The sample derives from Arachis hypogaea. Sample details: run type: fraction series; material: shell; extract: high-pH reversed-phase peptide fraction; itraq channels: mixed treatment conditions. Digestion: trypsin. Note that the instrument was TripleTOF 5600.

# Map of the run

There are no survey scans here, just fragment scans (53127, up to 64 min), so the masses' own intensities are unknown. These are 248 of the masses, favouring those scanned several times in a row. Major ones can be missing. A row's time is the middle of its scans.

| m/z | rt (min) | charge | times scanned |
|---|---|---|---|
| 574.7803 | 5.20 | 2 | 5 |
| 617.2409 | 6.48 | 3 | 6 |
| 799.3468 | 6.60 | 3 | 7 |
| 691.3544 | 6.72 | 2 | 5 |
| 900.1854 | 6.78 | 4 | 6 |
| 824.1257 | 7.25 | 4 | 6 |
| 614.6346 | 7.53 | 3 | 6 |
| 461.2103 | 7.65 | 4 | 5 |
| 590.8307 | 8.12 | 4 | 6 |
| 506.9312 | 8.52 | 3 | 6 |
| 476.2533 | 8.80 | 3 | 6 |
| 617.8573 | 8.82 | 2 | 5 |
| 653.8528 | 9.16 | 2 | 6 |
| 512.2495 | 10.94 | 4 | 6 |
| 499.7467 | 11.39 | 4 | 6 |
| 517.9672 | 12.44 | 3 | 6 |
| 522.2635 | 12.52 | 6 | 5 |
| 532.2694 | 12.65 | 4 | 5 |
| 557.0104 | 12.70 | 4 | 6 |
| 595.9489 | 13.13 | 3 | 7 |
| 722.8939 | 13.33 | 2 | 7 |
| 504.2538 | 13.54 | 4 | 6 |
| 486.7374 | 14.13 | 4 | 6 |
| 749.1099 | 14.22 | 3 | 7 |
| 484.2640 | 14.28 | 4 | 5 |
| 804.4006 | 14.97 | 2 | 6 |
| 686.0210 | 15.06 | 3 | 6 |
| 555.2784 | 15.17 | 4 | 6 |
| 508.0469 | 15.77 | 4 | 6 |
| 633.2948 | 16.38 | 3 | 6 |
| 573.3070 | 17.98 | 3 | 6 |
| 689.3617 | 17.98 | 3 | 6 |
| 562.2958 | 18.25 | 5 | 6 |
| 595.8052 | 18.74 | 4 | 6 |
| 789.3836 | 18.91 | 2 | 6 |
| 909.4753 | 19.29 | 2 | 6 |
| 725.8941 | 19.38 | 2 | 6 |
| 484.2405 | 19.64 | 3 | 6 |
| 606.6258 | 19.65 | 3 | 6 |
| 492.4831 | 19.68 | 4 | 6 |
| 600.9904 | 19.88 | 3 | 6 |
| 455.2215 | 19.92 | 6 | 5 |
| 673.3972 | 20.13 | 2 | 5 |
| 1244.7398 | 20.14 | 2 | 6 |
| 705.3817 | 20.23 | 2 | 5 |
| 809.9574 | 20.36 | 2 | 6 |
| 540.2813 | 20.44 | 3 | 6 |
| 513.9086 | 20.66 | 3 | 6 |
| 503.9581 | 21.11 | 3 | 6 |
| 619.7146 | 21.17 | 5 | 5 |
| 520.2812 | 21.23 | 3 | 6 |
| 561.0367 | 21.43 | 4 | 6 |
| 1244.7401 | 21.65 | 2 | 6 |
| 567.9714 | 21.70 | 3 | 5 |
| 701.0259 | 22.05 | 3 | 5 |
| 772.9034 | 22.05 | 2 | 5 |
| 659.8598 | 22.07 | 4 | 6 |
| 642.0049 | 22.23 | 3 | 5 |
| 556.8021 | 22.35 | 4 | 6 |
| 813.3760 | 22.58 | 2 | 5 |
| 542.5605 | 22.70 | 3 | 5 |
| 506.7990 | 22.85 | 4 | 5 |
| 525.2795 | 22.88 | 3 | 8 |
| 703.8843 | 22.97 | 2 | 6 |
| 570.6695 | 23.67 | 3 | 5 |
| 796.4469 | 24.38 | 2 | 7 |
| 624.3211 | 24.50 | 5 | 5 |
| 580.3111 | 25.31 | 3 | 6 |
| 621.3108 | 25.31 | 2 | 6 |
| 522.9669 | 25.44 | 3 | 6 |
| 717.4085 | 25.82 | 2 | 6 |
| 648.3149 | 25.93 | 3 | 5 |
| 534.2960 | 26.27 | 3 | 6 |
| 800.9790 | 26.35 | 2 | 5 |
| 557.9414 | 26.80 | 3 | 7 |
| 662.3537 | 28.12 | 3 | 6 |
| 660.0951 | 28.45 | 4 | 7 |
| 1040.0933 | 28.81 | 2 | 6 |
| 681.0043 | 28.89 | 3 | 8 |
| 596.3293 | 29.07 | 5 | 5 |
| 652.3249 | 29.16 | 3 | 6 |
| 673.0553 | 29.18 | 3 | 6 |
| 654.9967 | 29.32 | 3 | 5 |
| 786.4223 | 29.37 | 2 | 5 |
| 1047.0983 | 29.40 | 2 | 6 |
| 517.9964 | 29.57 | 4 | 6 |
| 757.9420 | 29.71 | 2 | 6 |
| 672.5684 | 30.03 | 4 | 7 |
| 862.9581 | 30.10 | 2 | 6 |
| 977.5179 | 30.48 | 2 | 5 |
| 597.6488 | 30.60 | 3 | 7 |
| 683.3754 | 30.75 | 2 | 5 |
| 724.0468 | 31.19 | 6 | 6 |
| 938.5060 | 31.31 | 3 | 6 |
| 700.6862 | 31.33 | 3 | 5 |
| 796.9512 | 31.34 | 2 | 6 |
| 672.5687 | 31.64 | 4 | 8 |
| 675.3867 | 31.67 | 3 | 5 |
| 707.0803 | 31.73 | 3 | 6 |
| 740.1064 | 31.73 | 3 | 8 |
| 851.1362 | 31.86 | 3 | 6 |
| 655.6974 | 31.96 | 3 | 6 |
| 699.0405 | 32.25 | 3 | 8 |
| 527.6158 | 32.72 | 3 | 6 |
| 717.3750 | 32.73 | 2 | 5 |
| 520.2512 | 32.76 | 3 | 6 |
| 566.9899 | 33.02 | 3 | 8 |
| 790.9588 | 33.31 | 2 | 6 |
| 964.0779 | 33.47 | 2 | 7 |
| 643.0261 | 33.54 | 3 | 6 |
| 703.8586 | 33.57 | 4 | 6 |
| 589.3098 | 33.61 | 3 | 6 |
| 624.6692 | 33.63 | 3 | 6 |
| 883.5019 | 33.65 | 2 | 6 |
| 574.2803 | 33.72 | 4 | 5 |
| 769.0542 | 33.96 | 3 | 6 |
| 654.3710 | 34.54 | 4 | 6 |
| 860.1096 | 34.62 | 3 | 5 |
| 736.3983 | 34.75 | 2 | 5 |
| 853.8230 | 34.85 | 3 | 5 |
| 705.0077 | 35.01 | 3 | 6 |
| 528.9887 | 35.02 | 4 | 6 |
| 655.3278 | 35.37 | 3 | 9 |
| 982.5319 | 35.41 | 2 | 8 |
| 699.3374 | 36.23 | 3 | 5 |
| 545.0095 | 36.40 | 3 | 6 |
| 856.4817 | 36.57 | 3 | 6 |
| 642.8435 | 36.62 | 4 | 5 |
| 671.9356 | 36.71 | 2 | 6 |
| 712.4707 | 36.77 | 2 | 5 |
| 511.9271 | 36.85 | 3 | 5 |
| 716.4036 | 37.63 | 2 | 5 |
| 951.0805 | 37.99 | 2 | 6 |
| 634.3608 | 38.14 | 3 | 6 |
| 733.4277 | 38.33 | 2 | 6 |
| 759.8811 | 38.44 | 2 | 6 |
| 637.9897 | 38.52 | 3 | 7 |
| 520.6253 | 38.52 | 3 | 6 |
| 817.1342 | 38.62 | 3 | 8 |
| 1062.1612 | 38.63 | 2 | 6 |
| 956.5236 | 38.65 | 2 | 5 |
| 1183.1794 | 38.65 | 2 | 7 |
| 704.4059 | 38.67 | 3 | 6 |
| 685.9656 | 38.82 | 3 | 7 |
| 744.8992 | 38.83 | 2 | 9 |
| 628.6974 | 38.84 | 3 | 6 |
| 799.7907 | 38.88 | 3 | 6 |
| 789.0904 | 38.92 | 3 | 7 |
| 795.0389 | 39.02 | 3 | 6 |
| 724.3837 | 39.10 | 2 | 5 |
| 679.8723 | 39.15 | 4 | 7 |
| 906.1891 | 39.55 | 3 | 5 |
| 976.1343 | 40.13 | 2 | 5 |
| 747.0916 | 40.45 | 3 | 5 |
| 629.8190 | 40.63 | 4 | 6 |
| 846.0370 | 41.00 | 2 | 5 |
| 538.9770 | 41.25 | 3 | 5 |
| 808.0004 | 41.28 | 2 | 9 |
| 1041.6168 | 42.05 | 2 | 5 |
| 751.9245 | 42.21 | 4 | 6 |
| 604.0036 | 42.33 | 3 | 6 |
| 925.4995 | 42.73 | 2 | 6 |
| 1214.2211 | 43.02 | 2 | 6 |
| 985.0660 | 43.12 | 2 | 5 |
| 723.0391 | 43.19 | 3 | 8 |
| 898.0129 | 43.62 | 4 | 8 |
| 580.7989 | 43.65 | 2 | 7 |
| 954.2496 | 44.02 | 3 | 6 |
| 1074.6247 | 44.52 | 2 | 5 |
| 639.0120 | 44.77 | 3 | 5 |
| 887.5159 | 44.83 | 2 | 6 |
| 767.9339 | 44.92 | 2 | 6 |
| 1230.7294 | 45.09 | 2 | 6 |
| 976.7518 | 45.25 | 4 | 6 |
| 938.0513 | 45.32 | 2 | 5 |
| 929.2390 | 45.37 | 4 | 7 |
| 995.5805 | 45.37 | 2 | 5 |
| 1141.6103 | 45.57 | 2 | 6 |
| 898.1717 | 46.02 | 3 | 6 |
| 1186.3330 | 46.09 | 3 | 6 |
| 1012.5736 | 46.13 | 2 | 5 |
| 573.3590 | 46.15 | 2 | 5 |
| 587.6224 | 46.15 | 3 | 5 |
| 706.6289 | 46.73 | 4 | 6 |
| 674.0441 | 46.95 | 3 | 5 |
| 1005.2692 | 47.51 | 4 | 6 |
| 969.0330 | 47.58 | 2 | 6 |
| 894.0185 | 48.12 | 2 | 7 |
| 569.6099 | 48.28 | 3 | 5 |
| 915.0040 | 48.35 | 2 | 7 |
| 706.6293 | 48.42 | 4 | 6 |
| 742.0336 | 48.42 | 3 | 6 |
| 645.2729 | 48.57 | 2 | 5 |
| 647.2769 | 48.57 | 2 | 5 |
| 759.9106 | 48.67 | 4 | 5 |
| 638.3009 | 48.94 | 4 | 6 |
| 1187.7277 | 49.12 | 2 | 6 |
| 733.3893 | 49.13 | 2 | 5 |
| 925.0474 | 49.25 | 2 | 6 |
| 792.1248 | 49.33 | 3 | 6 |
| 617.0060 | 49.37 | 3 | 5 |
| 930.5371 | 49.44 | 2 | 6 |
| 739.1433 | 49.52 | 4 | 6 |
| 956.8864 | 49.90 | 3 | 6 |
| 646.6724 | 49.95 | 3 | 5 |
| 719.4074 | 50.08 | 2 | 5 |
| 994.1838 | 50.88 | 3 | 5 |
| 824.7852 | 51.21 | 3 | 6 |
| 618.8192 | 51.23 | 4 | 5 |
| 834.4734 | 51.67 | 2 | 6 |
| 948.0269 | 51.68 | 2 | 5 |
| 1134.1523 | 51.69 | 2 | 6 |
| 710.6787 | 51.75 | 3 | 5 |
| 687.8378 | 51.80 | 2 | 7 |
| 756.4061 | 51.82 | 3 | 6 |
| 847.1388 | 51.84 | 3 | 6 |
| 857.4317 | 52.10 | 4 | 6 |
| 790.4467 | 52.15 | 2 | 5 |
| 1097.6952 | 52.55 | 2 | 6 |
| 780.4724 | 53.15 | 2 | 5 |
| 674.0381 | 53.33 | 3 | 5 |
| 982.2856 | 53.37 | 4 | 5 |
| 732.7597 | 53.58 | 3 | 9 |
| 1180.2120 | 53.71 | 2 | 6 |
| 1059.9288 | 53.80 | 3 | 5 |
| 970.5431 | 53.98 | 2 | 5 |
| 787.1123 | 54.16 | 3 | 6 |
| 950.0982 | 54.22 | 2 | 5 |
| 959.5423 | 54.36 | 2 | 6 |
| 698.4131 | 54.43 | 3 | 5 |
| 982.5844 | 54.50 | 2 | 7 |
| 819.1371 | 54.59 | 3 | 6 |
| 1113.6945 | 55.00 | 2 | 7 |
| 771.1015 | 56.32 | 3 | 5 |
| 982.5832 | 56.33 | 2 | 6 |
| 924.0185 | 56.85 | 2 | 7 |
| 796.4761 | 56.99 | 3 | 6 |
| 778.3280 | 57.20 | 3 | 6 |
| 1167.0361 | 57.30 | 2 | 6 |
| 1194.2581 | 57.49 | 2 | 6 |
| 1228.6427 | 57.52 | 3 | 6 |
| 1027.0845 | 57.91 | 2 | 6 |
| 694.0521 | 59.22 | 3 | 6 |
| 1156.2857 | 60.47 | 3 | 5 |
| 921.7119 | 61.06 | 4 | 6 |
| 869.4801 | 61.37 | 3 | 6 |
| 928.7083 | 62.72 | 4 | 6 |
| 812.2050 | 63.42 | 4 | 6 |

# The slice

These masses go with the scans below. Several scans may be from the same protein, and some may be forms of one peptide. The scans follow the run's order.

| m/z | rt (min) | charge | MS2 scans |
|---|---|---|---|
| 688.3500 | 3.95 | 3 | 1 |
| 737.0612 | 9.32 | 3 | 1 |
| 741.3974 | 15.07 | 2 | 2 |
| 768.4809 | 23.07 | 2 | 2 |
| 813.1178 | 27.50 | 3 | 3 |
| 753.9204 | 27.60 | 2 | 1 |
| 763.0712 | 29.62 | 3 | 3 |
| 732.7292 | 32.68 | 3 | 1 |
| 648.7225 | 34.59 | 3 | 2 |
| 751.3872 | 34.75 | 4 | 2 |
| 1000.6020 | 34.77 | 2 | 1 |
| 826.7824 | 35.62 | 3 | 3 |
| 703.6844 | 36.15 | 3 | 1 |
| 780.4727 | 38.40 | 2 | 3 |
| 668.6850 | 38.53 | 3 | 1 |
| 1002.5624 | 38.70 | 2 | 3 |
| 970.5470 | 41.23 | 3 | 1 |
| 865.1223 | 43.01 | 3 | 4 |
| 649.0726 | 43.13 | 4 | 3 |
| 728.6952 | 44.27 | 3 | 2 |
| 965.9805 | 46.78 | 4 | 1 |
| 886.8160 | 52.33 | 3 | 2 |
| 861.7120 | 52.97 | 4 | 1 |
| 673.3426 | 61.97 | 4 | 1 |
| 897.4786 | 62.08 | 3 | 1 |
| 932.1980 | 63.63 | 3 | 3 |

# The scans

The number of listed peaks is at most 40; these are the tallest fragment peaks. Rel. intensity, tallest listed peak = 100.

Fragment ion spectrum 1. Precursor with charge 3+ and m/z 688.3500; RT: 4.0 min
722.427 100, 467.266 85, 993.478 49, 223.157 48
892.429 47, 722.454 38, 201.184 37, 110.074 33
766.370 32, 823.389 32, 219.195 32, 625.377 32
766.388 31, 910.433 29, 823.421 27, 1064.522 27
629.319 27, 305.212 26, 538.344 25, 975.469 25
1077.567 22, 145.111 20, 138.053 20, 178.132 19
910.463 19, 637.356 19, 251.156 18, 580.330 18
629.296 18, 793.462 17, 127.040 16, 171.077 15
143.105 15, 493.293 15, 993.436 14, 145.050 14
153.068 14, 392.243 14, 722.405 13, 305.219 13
Sequences that fit:
  (+304.21)-STSGEGSTASTAPSSK(+304.21), 0.99
Assigned peaks:
mz,ion
538.344,y2
625.377,y3
722.427,y4
793.462,y5
392.243,b1
493.293,b2
580.330,b3
637.356,b4
766.388,b5
823.421,b6
910.433,b7
892.429,b7-H2O
993.478,b8-H2O
1064.522,b9-H2O
305.212,tag ion

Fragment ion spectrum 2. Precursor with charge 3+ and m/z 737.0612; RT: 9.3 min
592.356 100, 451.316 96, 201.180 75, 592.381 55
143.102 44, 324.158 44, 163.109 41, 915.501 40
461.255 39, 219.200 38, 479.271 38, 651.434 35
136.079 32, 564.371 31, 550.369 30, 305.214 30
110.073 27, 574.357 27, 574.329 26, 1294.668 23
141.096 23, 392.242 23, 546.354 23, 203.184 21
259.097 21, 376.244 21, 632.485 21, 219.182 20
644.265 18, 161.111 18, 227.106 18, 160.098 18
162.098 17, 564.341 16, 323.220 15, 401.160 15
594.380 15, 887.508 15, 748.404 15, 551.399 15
Sequences that fit:
  (+304.21)-SSLPPEPSTDDQTVK(+304.21), 0.85
Assigned peaks:
mz,ion
451.316,y1
651.434,y3
1294.668,y9
392.242,b1
479.271,b2
592.356,b3
915.501,b6
887.508,a6
401.160,internal-PSTD

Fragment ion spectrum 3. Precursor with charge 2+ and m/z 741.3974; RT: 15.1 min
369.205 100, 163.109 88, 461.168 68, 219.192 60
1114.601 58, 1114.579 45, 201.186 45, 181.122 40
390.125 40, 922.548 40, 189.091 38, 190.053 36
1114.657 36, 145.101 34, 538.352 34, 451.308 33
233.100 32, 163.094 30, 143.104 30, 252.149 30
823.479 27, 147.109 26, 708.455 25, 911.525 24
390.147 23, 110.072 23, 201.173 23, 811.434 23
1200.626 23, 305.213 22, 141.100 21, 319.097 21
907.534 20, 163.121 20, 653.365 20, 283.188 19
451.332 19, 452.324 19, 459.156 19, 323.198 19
Sequences that fit:
  (+42.01)-M(+15.99)EAAVVDVGTK(+304.21), 0.99
Assigned peaks:
mz,ion
708.455,y4
823.479,y5
922.548,y6
190.053,b1
319.097,b2
461.168,b4
305.213,tag ion

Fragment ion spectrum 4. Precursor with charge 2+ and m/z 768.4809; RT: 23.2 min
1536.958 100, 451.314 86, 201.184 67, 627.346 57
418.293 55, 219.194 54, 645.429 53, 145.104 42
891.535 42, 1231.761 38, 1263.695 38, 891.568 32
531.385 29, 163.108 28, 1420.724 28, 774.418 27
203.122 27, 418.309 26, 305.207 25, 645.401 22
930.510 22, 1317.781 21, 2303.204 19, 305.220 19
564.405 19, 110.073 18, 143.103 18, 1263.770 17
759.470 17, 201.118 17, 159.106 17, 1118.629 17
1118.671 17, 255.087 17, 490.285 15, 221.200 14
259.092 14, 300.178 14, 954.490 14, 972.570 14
Sequences that fit:
  (+304.21)-LLNPTELK(+304.21), 0.98
Assigned peaks:
mz,ion
451.314,y1
564.405,y2
891.535,y5
1118.671,y7
418.293,b1
531.385,b2
645.429,b3
972.570,b6
759.470,precursor-H2O++

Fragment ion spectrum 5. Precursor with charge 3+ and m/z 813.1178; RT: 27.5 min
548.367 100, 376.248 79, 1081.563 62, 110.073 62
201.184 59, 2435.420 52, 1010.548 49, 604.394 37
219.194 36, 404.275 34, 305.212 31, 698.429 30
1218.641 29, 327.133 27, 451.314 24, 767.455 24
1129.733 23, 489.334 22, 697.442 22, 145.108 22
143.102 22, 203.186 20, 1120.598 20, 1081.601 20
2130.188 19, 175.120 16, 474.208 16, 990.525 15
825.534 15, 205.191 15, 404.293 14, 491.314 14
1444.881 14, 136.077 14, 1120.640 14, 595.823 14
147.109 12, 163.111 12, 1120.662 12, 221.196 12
Sequences that fit:
  (+304.21)-VSLYQDAHVPDNFVPK(+304.21), 0.99
Assigned peaks:
mz,ion
451.314,y1
548.367,y2
1120.640,y7
404.275,b1
491.314,b2
604.394,b3
767.455,b4
1010.548,b6
1081.601,b7
1218.641,b8
110.073,immonium H
136.077,immonium Y
305.212,tag ion

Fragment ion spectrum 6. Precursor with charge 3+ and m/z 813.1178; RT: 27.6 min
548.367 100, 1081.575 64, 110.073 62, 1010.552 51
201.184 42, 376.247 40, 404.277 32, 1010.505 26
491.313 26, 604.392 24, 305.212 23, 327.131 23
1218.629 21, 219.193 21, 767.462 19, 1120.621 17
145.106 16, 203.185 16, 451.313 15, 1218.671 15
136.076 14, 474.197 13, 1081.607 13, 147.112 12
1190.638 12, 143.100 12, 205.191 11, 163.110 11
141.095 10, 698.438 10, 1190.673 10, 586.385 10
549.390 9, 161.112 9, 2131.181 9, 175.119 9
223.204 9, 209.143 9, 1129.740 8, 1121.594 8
Same precursor as scan 5 and at about the same time. Recurring here: that scan's b1, b2, b3, b4, b8, y1, y2 and y7.
Sequences that fit:
  (+304.21)-VSLYQDAHVPDNFVPK(+304.21), 0.99
Assigned peaks:
mz,ion
451.313,y1
548.367,y2
1120.621,y7
404.277,b1
491.313,b2
604.392,b3
767.462,b4
1081.575,b7
1218.629,b8
586.385,b3-H2O
1190.638,a8
474.197,internal-PDNF
110.073,immonium H
136.076,immonium Y
305.212,tag ion

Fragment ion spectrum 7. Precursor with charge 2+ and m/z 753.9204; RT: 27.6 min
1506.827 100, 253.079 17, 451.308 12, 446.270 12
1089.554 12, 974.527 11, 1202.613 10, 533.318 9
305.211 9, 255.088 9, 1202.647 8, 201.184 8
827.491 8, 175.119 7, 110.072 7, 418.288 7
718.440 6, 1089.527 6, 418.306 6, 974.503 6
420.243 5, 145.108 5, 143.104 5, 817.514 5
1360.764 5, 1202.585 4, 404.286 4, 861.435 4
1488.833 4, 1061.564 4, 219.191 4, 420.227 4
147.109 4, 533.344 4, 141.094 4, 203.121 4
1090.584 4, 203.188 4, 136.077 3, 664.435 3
Sequences that fit:
  (+304.21)-IDINVSDALSR, 0.99
Assigned peaks:
mz,ion
175.119,y1
446.270,y4
861.435,y8
974.527,y9
1089.554,y10
418.288,b1
533.318,b2
1061.564,b7
1506.827,precursor
305.211,tag ion

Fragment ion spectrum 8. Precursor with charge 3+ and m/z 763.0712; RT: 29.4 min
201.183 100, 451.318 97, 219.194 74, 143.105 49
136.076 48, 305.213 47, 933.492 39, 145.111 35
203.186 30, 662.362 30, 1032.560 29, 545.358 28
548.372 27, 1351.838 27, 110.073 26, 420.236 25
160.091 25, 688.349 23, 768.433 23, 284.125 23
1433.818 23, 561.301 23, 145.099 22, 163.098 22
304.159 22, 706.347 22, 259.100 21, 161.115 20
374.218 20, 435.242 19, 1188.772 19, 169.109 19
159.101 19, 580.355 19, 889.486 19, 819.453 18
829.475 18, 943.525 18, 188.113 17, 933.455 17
Sequences that fit:
  (+304.21)-PWQLNEGDGAFYGPK(+304.21), 0.70
Assigned peaks:
mz,ion
451.318,y1
548.372,y2
829.475,b4
943.525,b5
136.076,immonium Y
305.213,tag ion

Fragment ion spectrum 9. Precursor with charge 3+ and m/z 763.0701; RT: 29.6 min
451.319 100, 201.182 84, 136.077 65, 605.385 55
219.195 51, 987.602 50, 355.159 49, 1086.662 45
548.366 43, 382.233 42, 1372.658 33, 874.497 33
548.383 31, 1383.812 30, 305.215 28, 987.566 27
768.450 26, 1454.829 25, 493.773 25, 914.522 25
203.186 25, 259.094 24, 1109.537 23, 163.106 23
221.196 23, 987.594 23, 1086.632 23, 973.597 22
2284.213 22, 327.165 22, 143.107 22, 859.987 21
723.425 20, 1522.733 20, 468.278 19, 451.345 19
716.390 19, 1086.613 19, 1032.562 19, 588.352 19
Sequences that fit:
  (+304.21)-PWQLNEGDGAFYGPK(+304.21), 0.99
Assigned peaks:
mz,ion
451.319,y1
548.366,y2
605.385,y3
768.450,y4
493.773,y6++
588.352,b2
716.390,b3
1372.658,b10
136.077,immonium Y

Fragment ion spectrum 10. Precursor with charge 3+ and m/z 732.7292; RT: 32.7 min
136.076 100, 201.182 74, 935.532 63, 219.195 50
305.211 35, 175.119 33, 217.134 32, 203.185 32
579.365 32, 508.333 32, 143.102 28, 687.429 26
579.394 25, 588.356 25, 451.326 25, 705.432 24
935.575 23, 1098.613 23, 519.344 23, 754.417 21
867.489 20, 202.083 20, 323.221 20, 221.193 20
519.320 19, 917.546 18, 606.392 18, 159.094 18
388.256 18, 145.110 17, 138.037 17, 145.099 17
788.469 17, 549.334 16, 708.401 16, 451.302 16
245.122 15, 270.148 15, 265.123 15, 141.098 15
Sequences that fit:
  (+304.21)-TISVTEYLNYEAGK(+304.21), 0.99
Assigned peaks:
mz,ion
451.326,y1
508.333,y2
579.365,y3
519.344,b2
705.432,b4
935.532,b6
1098.613,b7
588.356,b3-H2O
687.429,b4-H2O
788.469,b5-H2O
136.076,immonium Y
305.211,tag ion

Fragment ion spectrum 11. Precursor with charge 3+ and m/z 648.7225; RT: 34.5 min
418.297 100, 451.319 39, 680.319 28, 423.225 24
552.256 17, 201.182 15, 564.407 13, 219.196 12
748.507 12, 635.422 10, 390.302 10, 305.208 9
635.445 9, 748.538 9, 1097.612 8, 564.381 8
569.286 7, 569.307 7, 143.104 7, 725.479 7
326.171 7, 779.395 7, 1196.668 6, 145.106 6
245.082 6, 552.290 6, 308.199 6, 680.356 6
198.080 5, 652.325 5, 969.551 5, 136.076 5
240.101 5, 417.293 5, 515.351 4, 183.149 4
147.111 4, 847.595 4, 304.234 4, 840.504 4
Sequences that fit:
  (+304.21)-LPPIDEQVIALK(+304.21), 0.99
Assigned peaks:
mz,ion
451.319,y1
564.407,y2
635.445,y3
748.538,y4
847.595,y5
418.297,b1
515.351,b2
725.479,b4
840.504,b5
969.551,b6
1097.612,b7
1196.668,b8
390.302,a1
308.199,internal-PPI
326.171,internal-PID
423.225,internal-PPID

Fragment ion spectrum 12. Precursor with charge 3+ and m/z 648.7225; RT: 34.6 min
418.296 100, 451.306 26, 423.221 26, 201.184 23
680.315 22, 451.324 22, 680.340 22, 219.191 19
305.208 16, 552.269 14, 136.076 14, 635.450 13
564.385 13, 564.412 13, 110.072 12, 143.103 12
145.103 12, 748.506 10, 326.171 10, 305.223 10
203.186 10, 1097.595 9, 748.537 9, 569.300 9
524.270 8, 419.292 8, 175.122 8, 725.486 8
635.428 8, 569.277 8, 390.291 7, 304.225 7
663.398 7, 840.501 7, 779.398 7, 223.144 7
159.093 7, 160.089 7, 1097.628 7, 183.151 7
Same precursor as scan 11 and at about the same time. Recurring here: that scan's b1, b4, b7, y1, y2, y3 and y4.
Sequences that fit:
  (+304.21)-LPPIDEQVIALK(+304.21), 0.99
Assigned peaks:
mz,ion
451.324,y1
564.412,y2
635.450,y3
748.537,y4
418.296,b1
725.486,b4
1097.628,b7
552.269,internal-PPIDE

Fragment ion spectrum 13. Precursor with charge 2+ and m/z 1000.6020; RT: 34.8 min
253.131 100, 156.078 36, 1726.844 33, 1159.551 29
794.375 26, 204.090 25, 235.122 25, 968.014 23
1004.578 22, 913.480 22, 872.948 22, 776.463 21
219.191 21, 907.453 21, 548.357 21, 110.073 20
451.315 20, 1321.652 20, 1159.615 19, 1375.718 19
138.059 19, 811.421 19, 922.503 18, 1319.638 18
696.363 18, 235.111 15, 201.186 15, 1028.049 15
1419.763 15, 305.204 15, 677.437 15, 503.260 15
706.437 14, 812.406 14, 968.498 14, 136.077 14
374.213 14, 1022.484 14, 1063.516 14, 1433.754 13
Sequences that fit:
  (+304.21)-DYIDISIAVGTPK(+304.21), 0.90
Assigned peaks:
mz,ion
451.315,y1
706.437,y4
811.421,b4
136.077,immonium Y

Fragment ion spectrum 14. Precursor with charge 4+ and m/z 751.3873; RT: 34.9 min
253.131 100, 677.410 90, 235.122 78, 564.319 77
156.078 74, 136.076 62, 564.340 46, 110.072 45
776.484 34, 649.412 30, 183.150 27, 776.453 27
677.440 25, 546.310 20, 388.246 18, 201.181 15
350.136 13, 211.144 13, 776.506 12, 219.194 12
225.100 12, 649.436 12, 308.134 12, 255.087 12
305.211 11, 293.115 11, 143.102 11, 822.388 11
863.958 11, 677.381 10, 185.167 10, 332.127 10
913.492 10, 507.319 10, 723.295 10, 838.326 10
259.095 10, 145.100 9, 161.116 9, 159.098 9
Sequences that fit:
  (+304.21)-TTGIVLDSGDGVSHTVPIYEGYALPH, 0.60
Assigned peaks:
mz,ion
156.078,y1
253.131,y2
564.319,b3
677.410,b4
776.484,b5
546.310,b3-H2O
863.958,b15-H2O++
913.492,b16-H2O++
183.150,internal-PI-CO
211.144,internal-PI
225.100,internal-SH
293.115,internal-YE
332.127,internal-YEG-H2O
350.136,internal-YEG
110.072,immonium H
136.076,immonium Y
305.211,tag ion

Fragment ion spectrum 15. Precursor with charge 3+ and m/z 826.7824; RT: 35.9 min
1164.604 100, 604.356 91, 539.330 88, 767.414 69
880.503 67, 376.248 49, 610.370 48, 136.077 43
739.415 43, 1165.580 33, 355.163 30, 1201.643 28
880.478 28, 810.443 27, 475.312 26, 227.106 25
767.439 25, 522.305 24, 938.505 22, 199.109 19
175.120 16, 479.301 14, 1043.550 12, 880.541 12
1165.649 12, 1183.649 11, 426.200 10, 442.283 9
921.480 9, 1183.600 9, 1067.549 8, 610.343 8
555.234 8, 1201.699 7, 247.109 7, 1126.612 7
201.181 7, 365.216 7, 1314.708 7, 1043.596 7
Sequences that fit:
  (+304.21)-AVEYLYTGIPEQAEAPPVAR, 0.99
Assigned peaks:
mz,ion
175.120,y1
442.283,y4
539.330,y5
610.370,y6
739.415,y7
810.443,y8
938.505,y9
1067.549,y10
1164.604,y11
376.248,b1
475.312,b2
604.356,b3
767.414,b4
880.503,b5
1201.643,b8
1314.708,b9
522.305,y5-NH3
921.480,y9-NH3
1126.612,b7-H2O
1183.649,b8-H2O
355.163,internal-PEQ
365.216,internal-APPV
426.200,internal-PEQA
136.077,immonium Y

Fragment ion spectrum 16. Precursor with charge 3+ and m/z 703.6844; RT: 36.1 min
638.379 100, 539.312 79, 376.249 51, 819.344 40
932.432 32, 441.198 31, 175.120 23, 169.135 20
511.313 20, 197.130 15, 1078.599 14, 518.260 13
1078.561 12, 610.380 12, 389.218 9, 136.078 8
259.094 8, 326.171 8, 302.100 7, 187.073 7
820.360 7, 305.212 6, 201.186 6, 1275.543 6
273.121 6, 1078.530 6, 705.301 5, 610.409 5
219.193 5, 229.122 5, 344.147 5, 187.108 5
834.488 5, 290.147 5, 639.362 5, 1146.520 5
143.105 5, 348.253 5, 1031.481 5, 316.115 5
Sequences that fit:
  (+304.21)-AYVPVEDVLDGEEVDR, 0.99
Assigned peaks:
mz,ion
175.120,y1
290.147,y2
389.218,y3
518.260,y4
819.344,y7
932.432,y8
1031.481,y9
1146.520,y10
376.249,b1
539.312,b2
638.379,b3
834.488,b5
1078.561,b7
273.121,y2-NH3
344.147,y6-NH3++
348.253,a1
511.313,a2
610.380,a3
169.135,internal-VP-CO
197.130,internal-VP
259.094,internal-EE
302.100,internal-DGE
316.115,internal-GEE
326.171,internal-PVE
441.198,internal-PVED
136.078,immonium Y
305.212,tag ion

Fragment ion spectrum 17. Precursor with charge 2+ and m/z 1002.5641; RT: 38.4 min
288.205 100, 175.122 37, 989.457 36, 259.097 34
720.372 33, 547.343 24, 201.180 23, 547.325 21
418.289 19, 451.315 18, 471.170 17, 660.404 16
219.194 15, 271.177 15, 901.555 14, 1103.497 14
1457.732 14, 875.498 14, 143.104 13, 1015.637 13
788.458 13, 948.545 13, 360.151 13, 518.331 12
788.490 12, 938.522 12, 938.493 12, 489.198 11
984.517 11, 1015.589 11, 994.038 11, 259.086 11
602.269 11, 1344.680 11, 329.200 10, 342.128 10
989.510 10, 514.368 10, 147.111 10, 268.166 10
Sequences that fit:
  (+304.21)-LELQLNPGDSVMDIR, 0.99
Assigned peaks:
mz,ion
175.122,y1
288.205,y2
720.372,y6
989.457,y9
1103.497,y10
1344.680,y12
1457.732,y13
418.289,b1
547.343,b2
788.490,b4
901.555,b5
271.177,y2-NH3
994.038,precursor-NH3++

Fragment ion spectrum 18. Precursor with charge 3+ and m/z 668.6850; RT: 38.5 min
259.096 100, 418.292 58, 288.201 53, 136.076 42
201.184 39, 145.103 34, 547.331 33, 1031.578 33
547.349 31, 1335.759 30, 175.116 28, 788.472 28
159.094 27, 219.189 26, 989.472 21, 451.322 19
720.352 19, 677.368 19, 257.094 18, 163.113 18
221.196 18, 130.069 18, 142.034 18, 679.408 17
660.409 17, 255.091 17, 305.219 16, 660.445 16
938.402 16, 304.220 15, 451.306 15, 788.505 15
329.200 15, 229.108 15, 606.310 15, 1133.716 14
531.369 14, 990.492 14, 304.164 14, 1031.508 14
Same neutral mass as scan 17, at another charge and at about the same time. Shared peaks include scan 17's b1, b2, b4, y1, y2 and y9.
Sequences that fit:
  (+304.21)-LELQLNPGDSVMDIR, 0.90
Assigned peaks:
mz,ion
175.116,y1
288.201,y2
720.352,y6
989.472,y9
418.292,b1
547.331,b2
660.409,b3
788.472,b4

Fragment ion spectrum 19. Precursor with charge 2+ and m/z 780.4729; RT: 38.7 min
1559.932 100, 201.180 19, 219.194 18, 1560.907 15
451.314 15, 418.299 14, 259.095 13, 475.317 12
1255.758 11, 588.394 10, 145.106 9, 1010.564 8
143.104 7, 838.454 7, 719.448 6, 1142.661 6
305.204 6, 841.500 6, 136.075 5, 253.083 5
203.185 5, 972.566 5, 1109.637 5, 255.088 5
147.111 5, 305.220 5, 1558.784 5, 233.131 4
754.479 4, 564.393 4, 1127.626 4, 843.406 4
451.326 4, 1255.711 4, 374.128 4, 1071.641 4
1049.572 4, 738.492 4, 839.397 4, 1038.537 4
Sequences that fit:
  (+304.21)-LGLMSGFVK(+304.21), 0.99
Assigned peaks:
mz,ion
451.314,y1
754.479,y4
841.500,y5
972.566,y6
1142.661,y8
418.299,b1
475.317,b2
588.394,b3
719.448,b4
1010.564,b7
1109.637,b8

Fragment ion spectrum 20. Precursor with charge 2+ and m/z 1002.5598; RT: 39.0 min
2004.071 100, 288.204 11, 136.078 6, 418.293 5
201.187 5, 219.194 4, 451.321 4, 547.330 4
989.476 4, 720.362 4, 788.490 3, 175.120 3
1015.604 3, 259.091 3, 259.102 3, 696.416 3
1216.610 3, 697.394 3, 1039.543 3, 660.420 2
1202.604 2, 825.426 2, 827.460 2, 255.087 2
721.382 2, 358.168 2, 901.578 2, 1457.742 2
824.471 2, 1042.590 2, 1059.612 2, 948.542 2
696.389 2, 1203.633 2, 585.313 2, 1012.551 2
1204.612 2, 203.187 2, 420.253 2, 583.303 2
Same precursor as scan 17. Recurring here: that scan's b1, b2, b4, y1, y2, y6, y9 and y13.
Sequences that fit:
  (+304.21)-LELQLNPGDSVMDIR, 0.99
Assigned peaks:
mz,ion
175.120,y1
288.204,y2
720.362,y6
989.476,y9
1216.610,y11
1457.742,y13
418.293,b1
547.330,b2
660.420,b3
788.490,b4
901.578,b5
1015.604,b6
2004.071,precursor

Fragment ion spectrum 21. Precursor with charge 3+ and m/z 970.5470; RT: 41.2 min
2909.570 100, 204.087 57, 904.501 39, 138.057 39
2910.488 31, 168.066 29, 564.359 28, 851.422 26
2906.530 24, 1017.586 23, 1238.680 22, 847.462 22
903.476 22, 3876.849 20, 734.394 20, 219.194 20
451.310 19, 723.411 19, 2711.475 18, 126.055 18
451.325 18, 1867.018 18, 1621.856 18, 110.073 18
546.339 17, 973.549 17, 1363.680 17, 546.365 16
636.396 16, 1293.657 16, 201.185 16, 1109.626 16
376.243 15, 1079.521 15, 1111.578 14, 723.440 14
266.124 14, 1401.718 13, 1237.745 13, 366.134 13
Sequences that fit:
  (+304.21)-AAVNALQHQPIVNAVIDGDDIIYR, 0.90
Assigned peaks:
mz,ion
564.359,y4
851.422,y7
1079.521,y9
1363.680,y12
376.243,b1
546.365,b3
1109.626,b8
546.339,y4-H2O
2909.570,precursor
110.073,immonium H

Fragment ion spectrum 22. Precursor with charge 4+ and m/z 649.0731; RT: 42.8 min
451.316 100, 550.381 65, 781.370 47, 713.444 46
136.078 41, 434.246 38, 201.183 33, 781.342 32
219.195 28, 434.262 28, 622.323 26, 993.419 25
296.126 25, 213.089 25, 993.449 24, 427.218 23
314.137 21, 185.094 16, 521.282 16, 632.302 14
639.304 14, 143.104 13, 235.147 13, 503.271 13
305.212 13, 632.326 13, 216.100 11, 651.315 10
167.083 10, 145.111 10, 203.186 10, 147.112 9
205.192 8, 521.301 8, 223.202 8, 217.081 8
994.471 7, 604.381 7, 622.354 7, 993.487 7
Sequences that fit:
  (+304.21)-ESEMPDPSELFTNVYVK(+304.21), 0.90
Assigned peaks:
mz,ion
451.316,y1
550.381,y2
713.444,y3
434.262,b1
521.282,b2
781.370,b4
993.449,b6
503.271,b2-H2O
632.326,b3-H2O
622.323,a3
217.081,internal-SE
427.218,internal-PSEL
136.078,immonium Y
305.212,tag ion

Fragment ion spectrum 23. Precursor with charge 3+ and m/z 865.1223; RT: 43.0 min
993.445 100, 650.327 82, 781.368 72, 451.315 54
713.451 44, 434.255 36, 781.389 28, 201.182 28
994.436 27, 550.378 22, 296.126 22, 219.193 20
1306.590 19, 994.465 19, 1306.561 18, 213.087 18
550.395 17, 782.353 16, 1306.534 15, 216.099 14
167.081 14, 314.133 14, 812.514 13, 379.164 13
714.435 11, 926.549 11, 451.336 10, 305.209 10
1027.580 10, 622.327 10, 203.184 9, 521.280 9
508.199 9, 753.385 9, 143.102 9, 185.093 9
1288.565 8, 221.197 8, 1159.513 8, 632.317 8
The same neutral mass as scan 22, at another charge and at about the same time. Shared peaks include scan 22's b1, b2, b4, b6, y1, y2 and y3.
Sequences that fit:
  (+304.21)-ESEMPDPSELFTNVYVK(+304.21), 0.99
Assigned peaks:
mz,ion
451.315,y1
550.378,y2
713.451,y3
812.514,y4
926.549,y5
434.255,b1
521.280,b2
650.327,b3
781.368,b4
993.445,b6
1306.590,b9
632.317,b3-H2O
1159.513,b8-H2O
1288.565,b9-H2O
622.327,a3
167.081,internal-PS-H2O
185.093,internal-PS
213.087,internal-PD
314.133,internal-PSE
305.209,tag ion

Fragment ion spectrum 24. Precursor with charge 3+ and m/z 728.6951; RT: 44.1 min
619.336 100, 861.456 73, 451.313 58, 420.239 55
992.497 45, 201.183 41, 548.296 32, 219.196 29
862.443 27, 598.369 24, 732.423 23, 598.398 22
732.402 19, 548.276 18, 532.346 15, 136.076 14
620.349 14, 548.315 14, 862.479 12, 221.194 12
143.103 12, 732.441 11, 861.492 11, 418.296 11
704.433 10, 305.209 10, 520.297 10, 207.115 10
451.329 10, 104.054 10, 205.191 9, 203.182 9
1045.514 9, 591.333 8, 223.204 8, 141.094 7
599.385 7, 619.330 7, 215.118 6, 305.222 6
Sequences that fit:
  (+304.21)-DQALEMFSDNMFK(+304.21), 0.99
Assigned peaks:
mz,ion
451.313,y1
598.398,y2
1045.514,y6
420.239,b1
548.296,b2
619.336,b3
732.423,b4
861.456,b5
992.497,b6
520.297,a2
591.333,a3
104.054,immonium M
305.209,tag ion

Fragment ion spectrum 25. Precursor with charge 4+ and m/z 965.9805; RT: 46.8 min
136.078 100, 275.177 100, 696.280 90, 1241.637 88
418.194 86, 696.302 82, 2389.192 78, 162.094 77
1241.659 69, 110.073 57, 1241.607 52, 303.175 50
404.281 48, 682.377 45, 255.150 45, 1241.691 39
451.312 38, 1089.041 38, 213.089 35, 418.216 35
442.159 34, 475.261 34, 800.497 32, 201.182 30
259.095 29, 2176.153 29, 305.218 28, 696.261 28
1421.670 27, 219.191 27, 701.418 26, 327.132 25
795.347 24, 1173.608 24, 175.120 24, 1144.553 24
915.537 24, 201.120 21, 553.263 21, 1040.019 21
Sequences that fit:
  IEAGERFSVYVVIPM(+15.99)WPEGVPESGSVQAILDWQR, 0.55
  (+304.21)-VDYVPRNSSGNHYC(+57.02)GSC(+57.02)GYGC(+57.02)PK(+304.21)GEK(+304.21), 0.10
Assigned peaks for the leading candidate:
mz,ion
175.120,y1
303.175,y2
1089.041,b19++
136.078,immonium Y

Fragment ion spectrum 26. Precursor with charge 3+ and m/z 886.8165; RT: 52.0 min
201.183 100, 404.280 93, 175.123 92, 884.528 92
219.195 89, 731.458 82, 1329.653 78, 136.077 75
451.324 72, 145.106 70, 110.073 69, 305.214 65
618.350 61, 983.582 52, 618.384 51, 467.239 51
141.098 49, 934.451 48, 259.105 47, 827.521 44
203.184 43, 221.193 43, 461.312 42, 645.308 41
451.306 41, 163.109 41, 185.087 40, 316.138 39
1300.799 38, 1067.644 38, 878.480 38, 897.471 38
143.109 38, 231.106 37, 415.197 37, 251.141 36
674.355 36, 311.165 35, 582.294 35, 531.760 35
Sequences that fit:
  (+304.21)-RPEMDEVVSMLEAIDTSK(+304.21), 0.90
Assigned peaks:
mz,ion
451.324,y1
461.312,b1
467.239,b5++
531.760,b6++
674.355,b9++
1329.653,b9-H2O
305.214,tag ion

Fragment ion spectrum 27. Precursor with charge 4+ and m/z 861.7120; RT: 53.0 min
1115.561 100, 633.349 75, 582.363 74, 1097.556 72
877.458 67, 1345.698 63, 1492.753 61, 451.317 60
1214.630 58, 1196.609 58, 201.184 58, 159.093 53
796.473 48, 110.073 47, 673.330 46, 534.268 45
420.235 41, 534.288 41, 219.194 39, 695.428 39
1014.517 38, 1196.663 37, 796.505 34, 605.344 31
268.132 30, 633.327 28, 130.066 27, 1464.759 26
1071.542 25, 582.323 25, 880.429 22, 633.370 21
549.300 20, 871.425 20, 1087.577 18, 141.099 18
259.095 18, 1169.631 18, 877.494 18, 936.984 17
Sequences that fit:
  (+304.21)-DNVPFHTVMFPSTLLGTGENWTLMK(+304.21), 0.99
Assigned peaks:
mz,ion
451.317,y1
582.363,y2
796.505,y4
420.235,b1
534.288,b2
633.349,b3
877.458,b5
1014.517,b6
1115.561,b7
1214.630,b8
1345.698,b9
1492.753,b10
633.327,y8-NH3++
1097.556,b7-H2O
880.429,b13-H2O++
936.984,b14-H2O++
605.344,a3
1087.577,a7
1464.759,a10
110.073,immonium H
159.093,immonium W

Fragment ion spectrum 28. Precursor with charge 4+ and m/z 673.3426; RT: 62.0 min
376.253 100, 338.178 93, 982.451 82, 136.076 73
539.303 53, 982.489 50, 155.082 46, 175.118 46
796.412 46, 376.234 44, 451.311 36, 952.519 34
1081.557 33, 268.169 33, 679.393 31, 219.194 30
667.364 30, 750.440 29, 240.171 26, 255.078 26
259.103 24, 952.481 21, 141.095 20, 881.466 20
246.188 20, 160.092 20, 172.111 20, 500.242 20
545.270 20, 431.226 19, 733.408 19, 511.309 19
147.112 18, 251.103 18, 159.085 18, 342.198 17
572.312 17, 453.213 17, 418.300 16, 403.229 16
Sequences that fit:
  (+304.21)-AYQEADVPGLYNLAMAIIDYR, 0.99
Assigned peaks:
mz,ion
175.118,y1
338.178,y2
453.213,y3
881.466,y7
952.481,y8
376.253,b1
539.303,b2
667.364,b3
796.412,b4
982.489,b6
1081.557,b7
511.309,a2
155.082,internal-PG
431.226,internal-PGLY
545.270,internal-PGLYN
136.076,immonium Y

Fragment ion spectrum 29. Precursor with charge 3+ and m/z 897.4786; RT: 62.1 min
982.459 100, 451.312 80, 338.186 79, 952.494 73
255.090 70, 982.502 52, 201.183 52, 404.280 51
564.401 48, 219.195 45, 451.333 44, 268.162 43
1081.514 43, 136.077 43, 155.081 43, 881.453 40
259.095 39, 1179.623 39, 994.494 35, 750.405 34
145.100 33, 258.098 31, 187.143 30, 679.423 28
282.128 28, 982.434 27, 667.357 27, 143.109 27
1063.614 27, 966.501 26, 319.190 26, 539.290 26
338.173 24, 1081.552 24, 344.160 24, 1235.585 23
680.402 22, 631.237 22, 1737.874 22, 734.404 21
Same neutral mass as scan 28, at another charge and at about the same time. The peaks in common include scan 28's b7, y2, y7 and y8.
Sequences that fit:
  (+304.21)-AYQEADVPGLYNLAMAIIDYR, 0.90
Assigned peaks:
mz,ion
338.186,y2
750.405,y6
881.453,y7
952.494,y8
1179.623,y10
982.459,b6
1081.552,b7
136.077,immonium Y

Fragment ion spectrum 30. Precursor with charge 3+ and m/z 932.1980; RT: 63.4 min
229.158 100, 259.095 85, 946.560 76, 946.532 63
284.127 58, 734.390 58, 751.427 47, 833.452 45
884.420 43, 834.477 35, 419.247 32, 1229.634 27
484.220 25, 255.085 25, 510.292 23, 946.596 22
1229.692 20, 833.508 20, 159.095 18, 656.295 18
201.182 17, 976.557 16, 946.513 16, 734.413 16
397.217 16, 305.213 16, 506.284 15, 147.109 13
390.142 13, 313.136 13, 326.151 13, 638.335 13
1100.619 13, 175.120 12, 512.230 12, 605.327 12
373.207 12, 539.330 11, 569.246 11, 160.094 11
Sequences that fit:
  (+304.21)-NSVEVLPGEILQILTPGGGGWGSPL, 0.90
Assigned peaks:
mz,ion
229.158,y2
373.207,y4
884.420,y10
419.247,b1
506.284,b2
734.390,b4
833.452,b5
946.560,b6
1100.619,b8
1229.692,b9
510.292,internal-PGEIL
305.213,tag ion

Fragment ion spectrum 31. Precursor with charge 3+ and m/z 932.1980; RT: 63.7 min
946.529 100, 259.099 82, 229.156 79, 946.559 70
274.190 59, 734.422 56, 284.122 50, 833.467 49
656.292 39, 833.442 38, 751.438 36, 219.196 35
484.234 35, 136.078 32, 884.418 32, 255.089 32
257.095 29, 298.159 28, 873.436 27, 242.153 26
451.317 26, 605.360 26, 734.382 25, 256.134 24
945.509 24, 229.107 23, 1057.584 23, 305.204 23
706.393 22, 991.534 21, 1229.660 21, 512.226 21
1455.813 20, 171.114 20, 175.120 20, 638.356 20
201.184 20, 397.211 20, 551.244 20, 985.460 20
Same precursor as scan 30 and at about the same time. Shared peaks include that scan's b5, b6, y2 and y10.
Sequences that fit:
  (+304.21)-NSVEVLPGEILQILTPGGGGWGSPL, 0.90
Assigned peaks:
mz,ion
229.156,y2
884.418,y10
985.460,y11
605.360,b3
833.467,b5
946.559,b6
1229.660,b9
1455.813,b11
284.122,internal-PGE
512.226,internal-PGGGGW

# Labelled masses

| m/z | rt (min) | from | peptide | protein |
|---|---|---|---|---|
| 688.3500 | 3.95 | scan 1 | (+304.21)-STSGEGSTASTAPSSK(+304.21) | Ubiquitin receptor RAD23 (A0A445BEN5) |
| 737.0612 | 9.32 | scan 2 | (+304.21)-SSLPPEPSTDDQTVK(+304.21) | FAD-binding PCMH-type domain-containing protein (A0A445AI29) |
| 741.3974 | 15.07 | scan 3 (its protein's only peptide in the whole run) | (+42.01)-M(+15.99)EAAVVDVGTK(+304.21) | Actin-related protein 7 (A0A445E1N6) (rests on one peptide) |
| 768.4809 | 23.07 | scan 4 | (+304.21)-LLNPTELK(+304.21) | methionine--tRNA ligase (A0A445E2D4) |
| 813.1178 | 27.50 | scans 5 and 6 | (+304.21)-VSLYQDAHVPDNFVPK(+304.21) | plda2 |
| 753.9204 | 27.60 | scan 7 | (+304.21)-IDINVSDALSR | a variant or close relative of threonine--tRNA ligase (A0A445D857) |
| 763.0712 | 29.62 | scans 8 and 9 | (+304.21)-PWQLNEGDGAFYGPK(+304.21) | threonine--tRNA ligase (A0A445D857) |
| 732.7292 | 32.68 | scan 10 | (+304.21)-TISVTEYLNYEAGK(+304.21) | methionine--tRNA ligase (A0A445E2D4) |
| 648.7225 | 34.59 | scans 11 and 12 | (+304.21)-LPPIDEQVIALK(+304.21) | FAD-binding PCMH-type domain-containing protein (A0A445AI29) |
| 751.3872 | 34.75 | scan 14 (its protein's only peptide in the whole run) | (+304.21)-TTGIVLDSGDGVSHTVPIYEGYALPH (uncertain) | Actin (A0A445B5F8), if the peptide is right (rests on one peptide) |
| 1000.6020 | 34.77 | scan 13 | (+304.21)-DYIDISIAVGTPK(+304.21) | dihydrolipoyllysine-residue succinyltransferase (A0A445C3D4) |
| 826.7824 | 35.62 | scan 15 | (+304.21)-AVEYLYTGIPEQAEAPPVAR | Ubiquitin receptor RAD23 (A0A445BEN5) |
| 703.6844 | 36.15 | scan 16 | (+304.21)-AYVPVEDVLDGEEVDR | plda2 |
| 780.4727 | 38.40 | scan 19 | (+304.21)-LGLMSGFVK(+304.21) | dihydrolipoyllysine-residue succinyltransferase (A0A445C3D4) |
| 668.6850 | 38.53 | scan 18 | (+304.21)-LELQLNPGDSVMDIR | Clustered mitochondria protein homolog (A0A445BZL8) |
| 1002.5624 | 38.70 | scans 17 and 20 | (+304.21)-LELQLNPGDSVMDIR | Clustered mitochondria protein homolog (A0A445BZL8) |
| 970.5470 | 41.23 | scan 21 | (+304.21)-AAVNALQHQPIVNAVIDGDDIIYR | dihydrolipoyllysine-residue succinyltransferase (A0A445C3D4) |
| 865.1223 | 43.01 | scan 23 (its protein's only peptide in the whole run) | (+304.21)-ESEMPDPSELFTNVYVK(+304.21) | Pyruvate dehydrogenase E1 component subunit alpha (A0A444ZV61) (rests on one peptide) |
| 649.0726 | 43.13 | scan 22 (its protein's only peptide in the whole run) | (+304.21)-ESEMPDPSELFTNVYVK(+304.21) | Pyruvate dehydrogenase E1 component subunit alpha (A0A444ZV61) (rests on one peptide) |
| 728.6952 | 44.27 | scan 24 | (+304.21)-DQALEMFSDNMFK(+304.21) | threonine--tRNA ligase (A0A445D857) |
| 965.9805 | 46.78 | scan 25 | IEAGERFSVYVVIPM(+15.99)WPEGVPESGSVQAILDWQR (uncertain) | a variant or close relative of plda2, if the peptide is right |
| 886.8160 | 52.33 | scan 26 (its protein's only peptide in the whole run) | (+304.21)-RPEMDEVVSMLEAIDTSK(+304.21) | non-specific serine/threonine protein kinase (A0A445AUG4) (rests on one peptide) |
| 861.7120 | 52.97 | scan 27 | (+304.21)-DNVPFHTVMFPSTLLGTGENWTLMK(+304.21) | methionine--tRNA ligase (A0A445E2D4) |
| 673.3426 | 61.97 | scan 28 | (+304.21)-AYQEADVPGLYNLAMAIIDYR | a variant or close relative of Clustered mitochondria protein homolog (A0A445BZL8) |
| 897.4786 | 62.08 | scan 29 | (+304.21)-AYQEADVPGLYNLAMAIIDYR | a variant or close relative of Clustered mitochondria protein homolog (A0A445BZL8) |
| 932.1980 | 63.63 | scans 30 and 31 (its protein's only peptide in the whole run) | (+304.21)-NSVEVLPGEILQILTPGGGGWGSPL | 5-oxoprolinase (A0A445EEG1) (rests on one peptide) |

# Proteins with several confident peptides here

- Scans 1 and 15: 2 peptides of Ubiquitin receptor RAD23 (Ahy_A09g042019, A0A445BEN5). These scans cover residues 79-94 and 214-233 of its 417 residues.
- Scans 2, 11 and 12: 2 peptides of FAD-binding PCMH-type domain-containing protein (Ahy_B02g060261, A0A445AI29). These scans cover residues 46-60 and 228-239 of its 602 residues.
- Scans 4, 10 and 27: 3 peptides of methionine--tRNA ligase (Ahy_A03g016141, A0A445E2D4). These scans cover residues 239-246 and 368-406 of its 2009 residues.
- Scans 5, 6 and 16: 2 peptides of Phospholipase D (plda2, Q2HWT8). These scans cover residues 107-122 and 180-195 of its 807 residues. Scan 25 may belong here too.
- Scans 7, 9 and 24: 3 peptides of threonine--tRNA ligase (Ahy_A05g025339, A0A445D857) or of its close relatives. Scan 8 may belong here too.
- Scans 13, 19 and 21: 3 peptides of dihydrolipoyllysine-residue succinyltransferase (Ahy_A07g031272, A0A445C3D4). These scans cover residues 298-343 of its 471 residues.
- Scans 17, 18, 20, 28 and 29: 2 peptides of Clustered mitochondria protein homolog (Ahy_A08g040321, A0A445BZL8) or of its close relatives.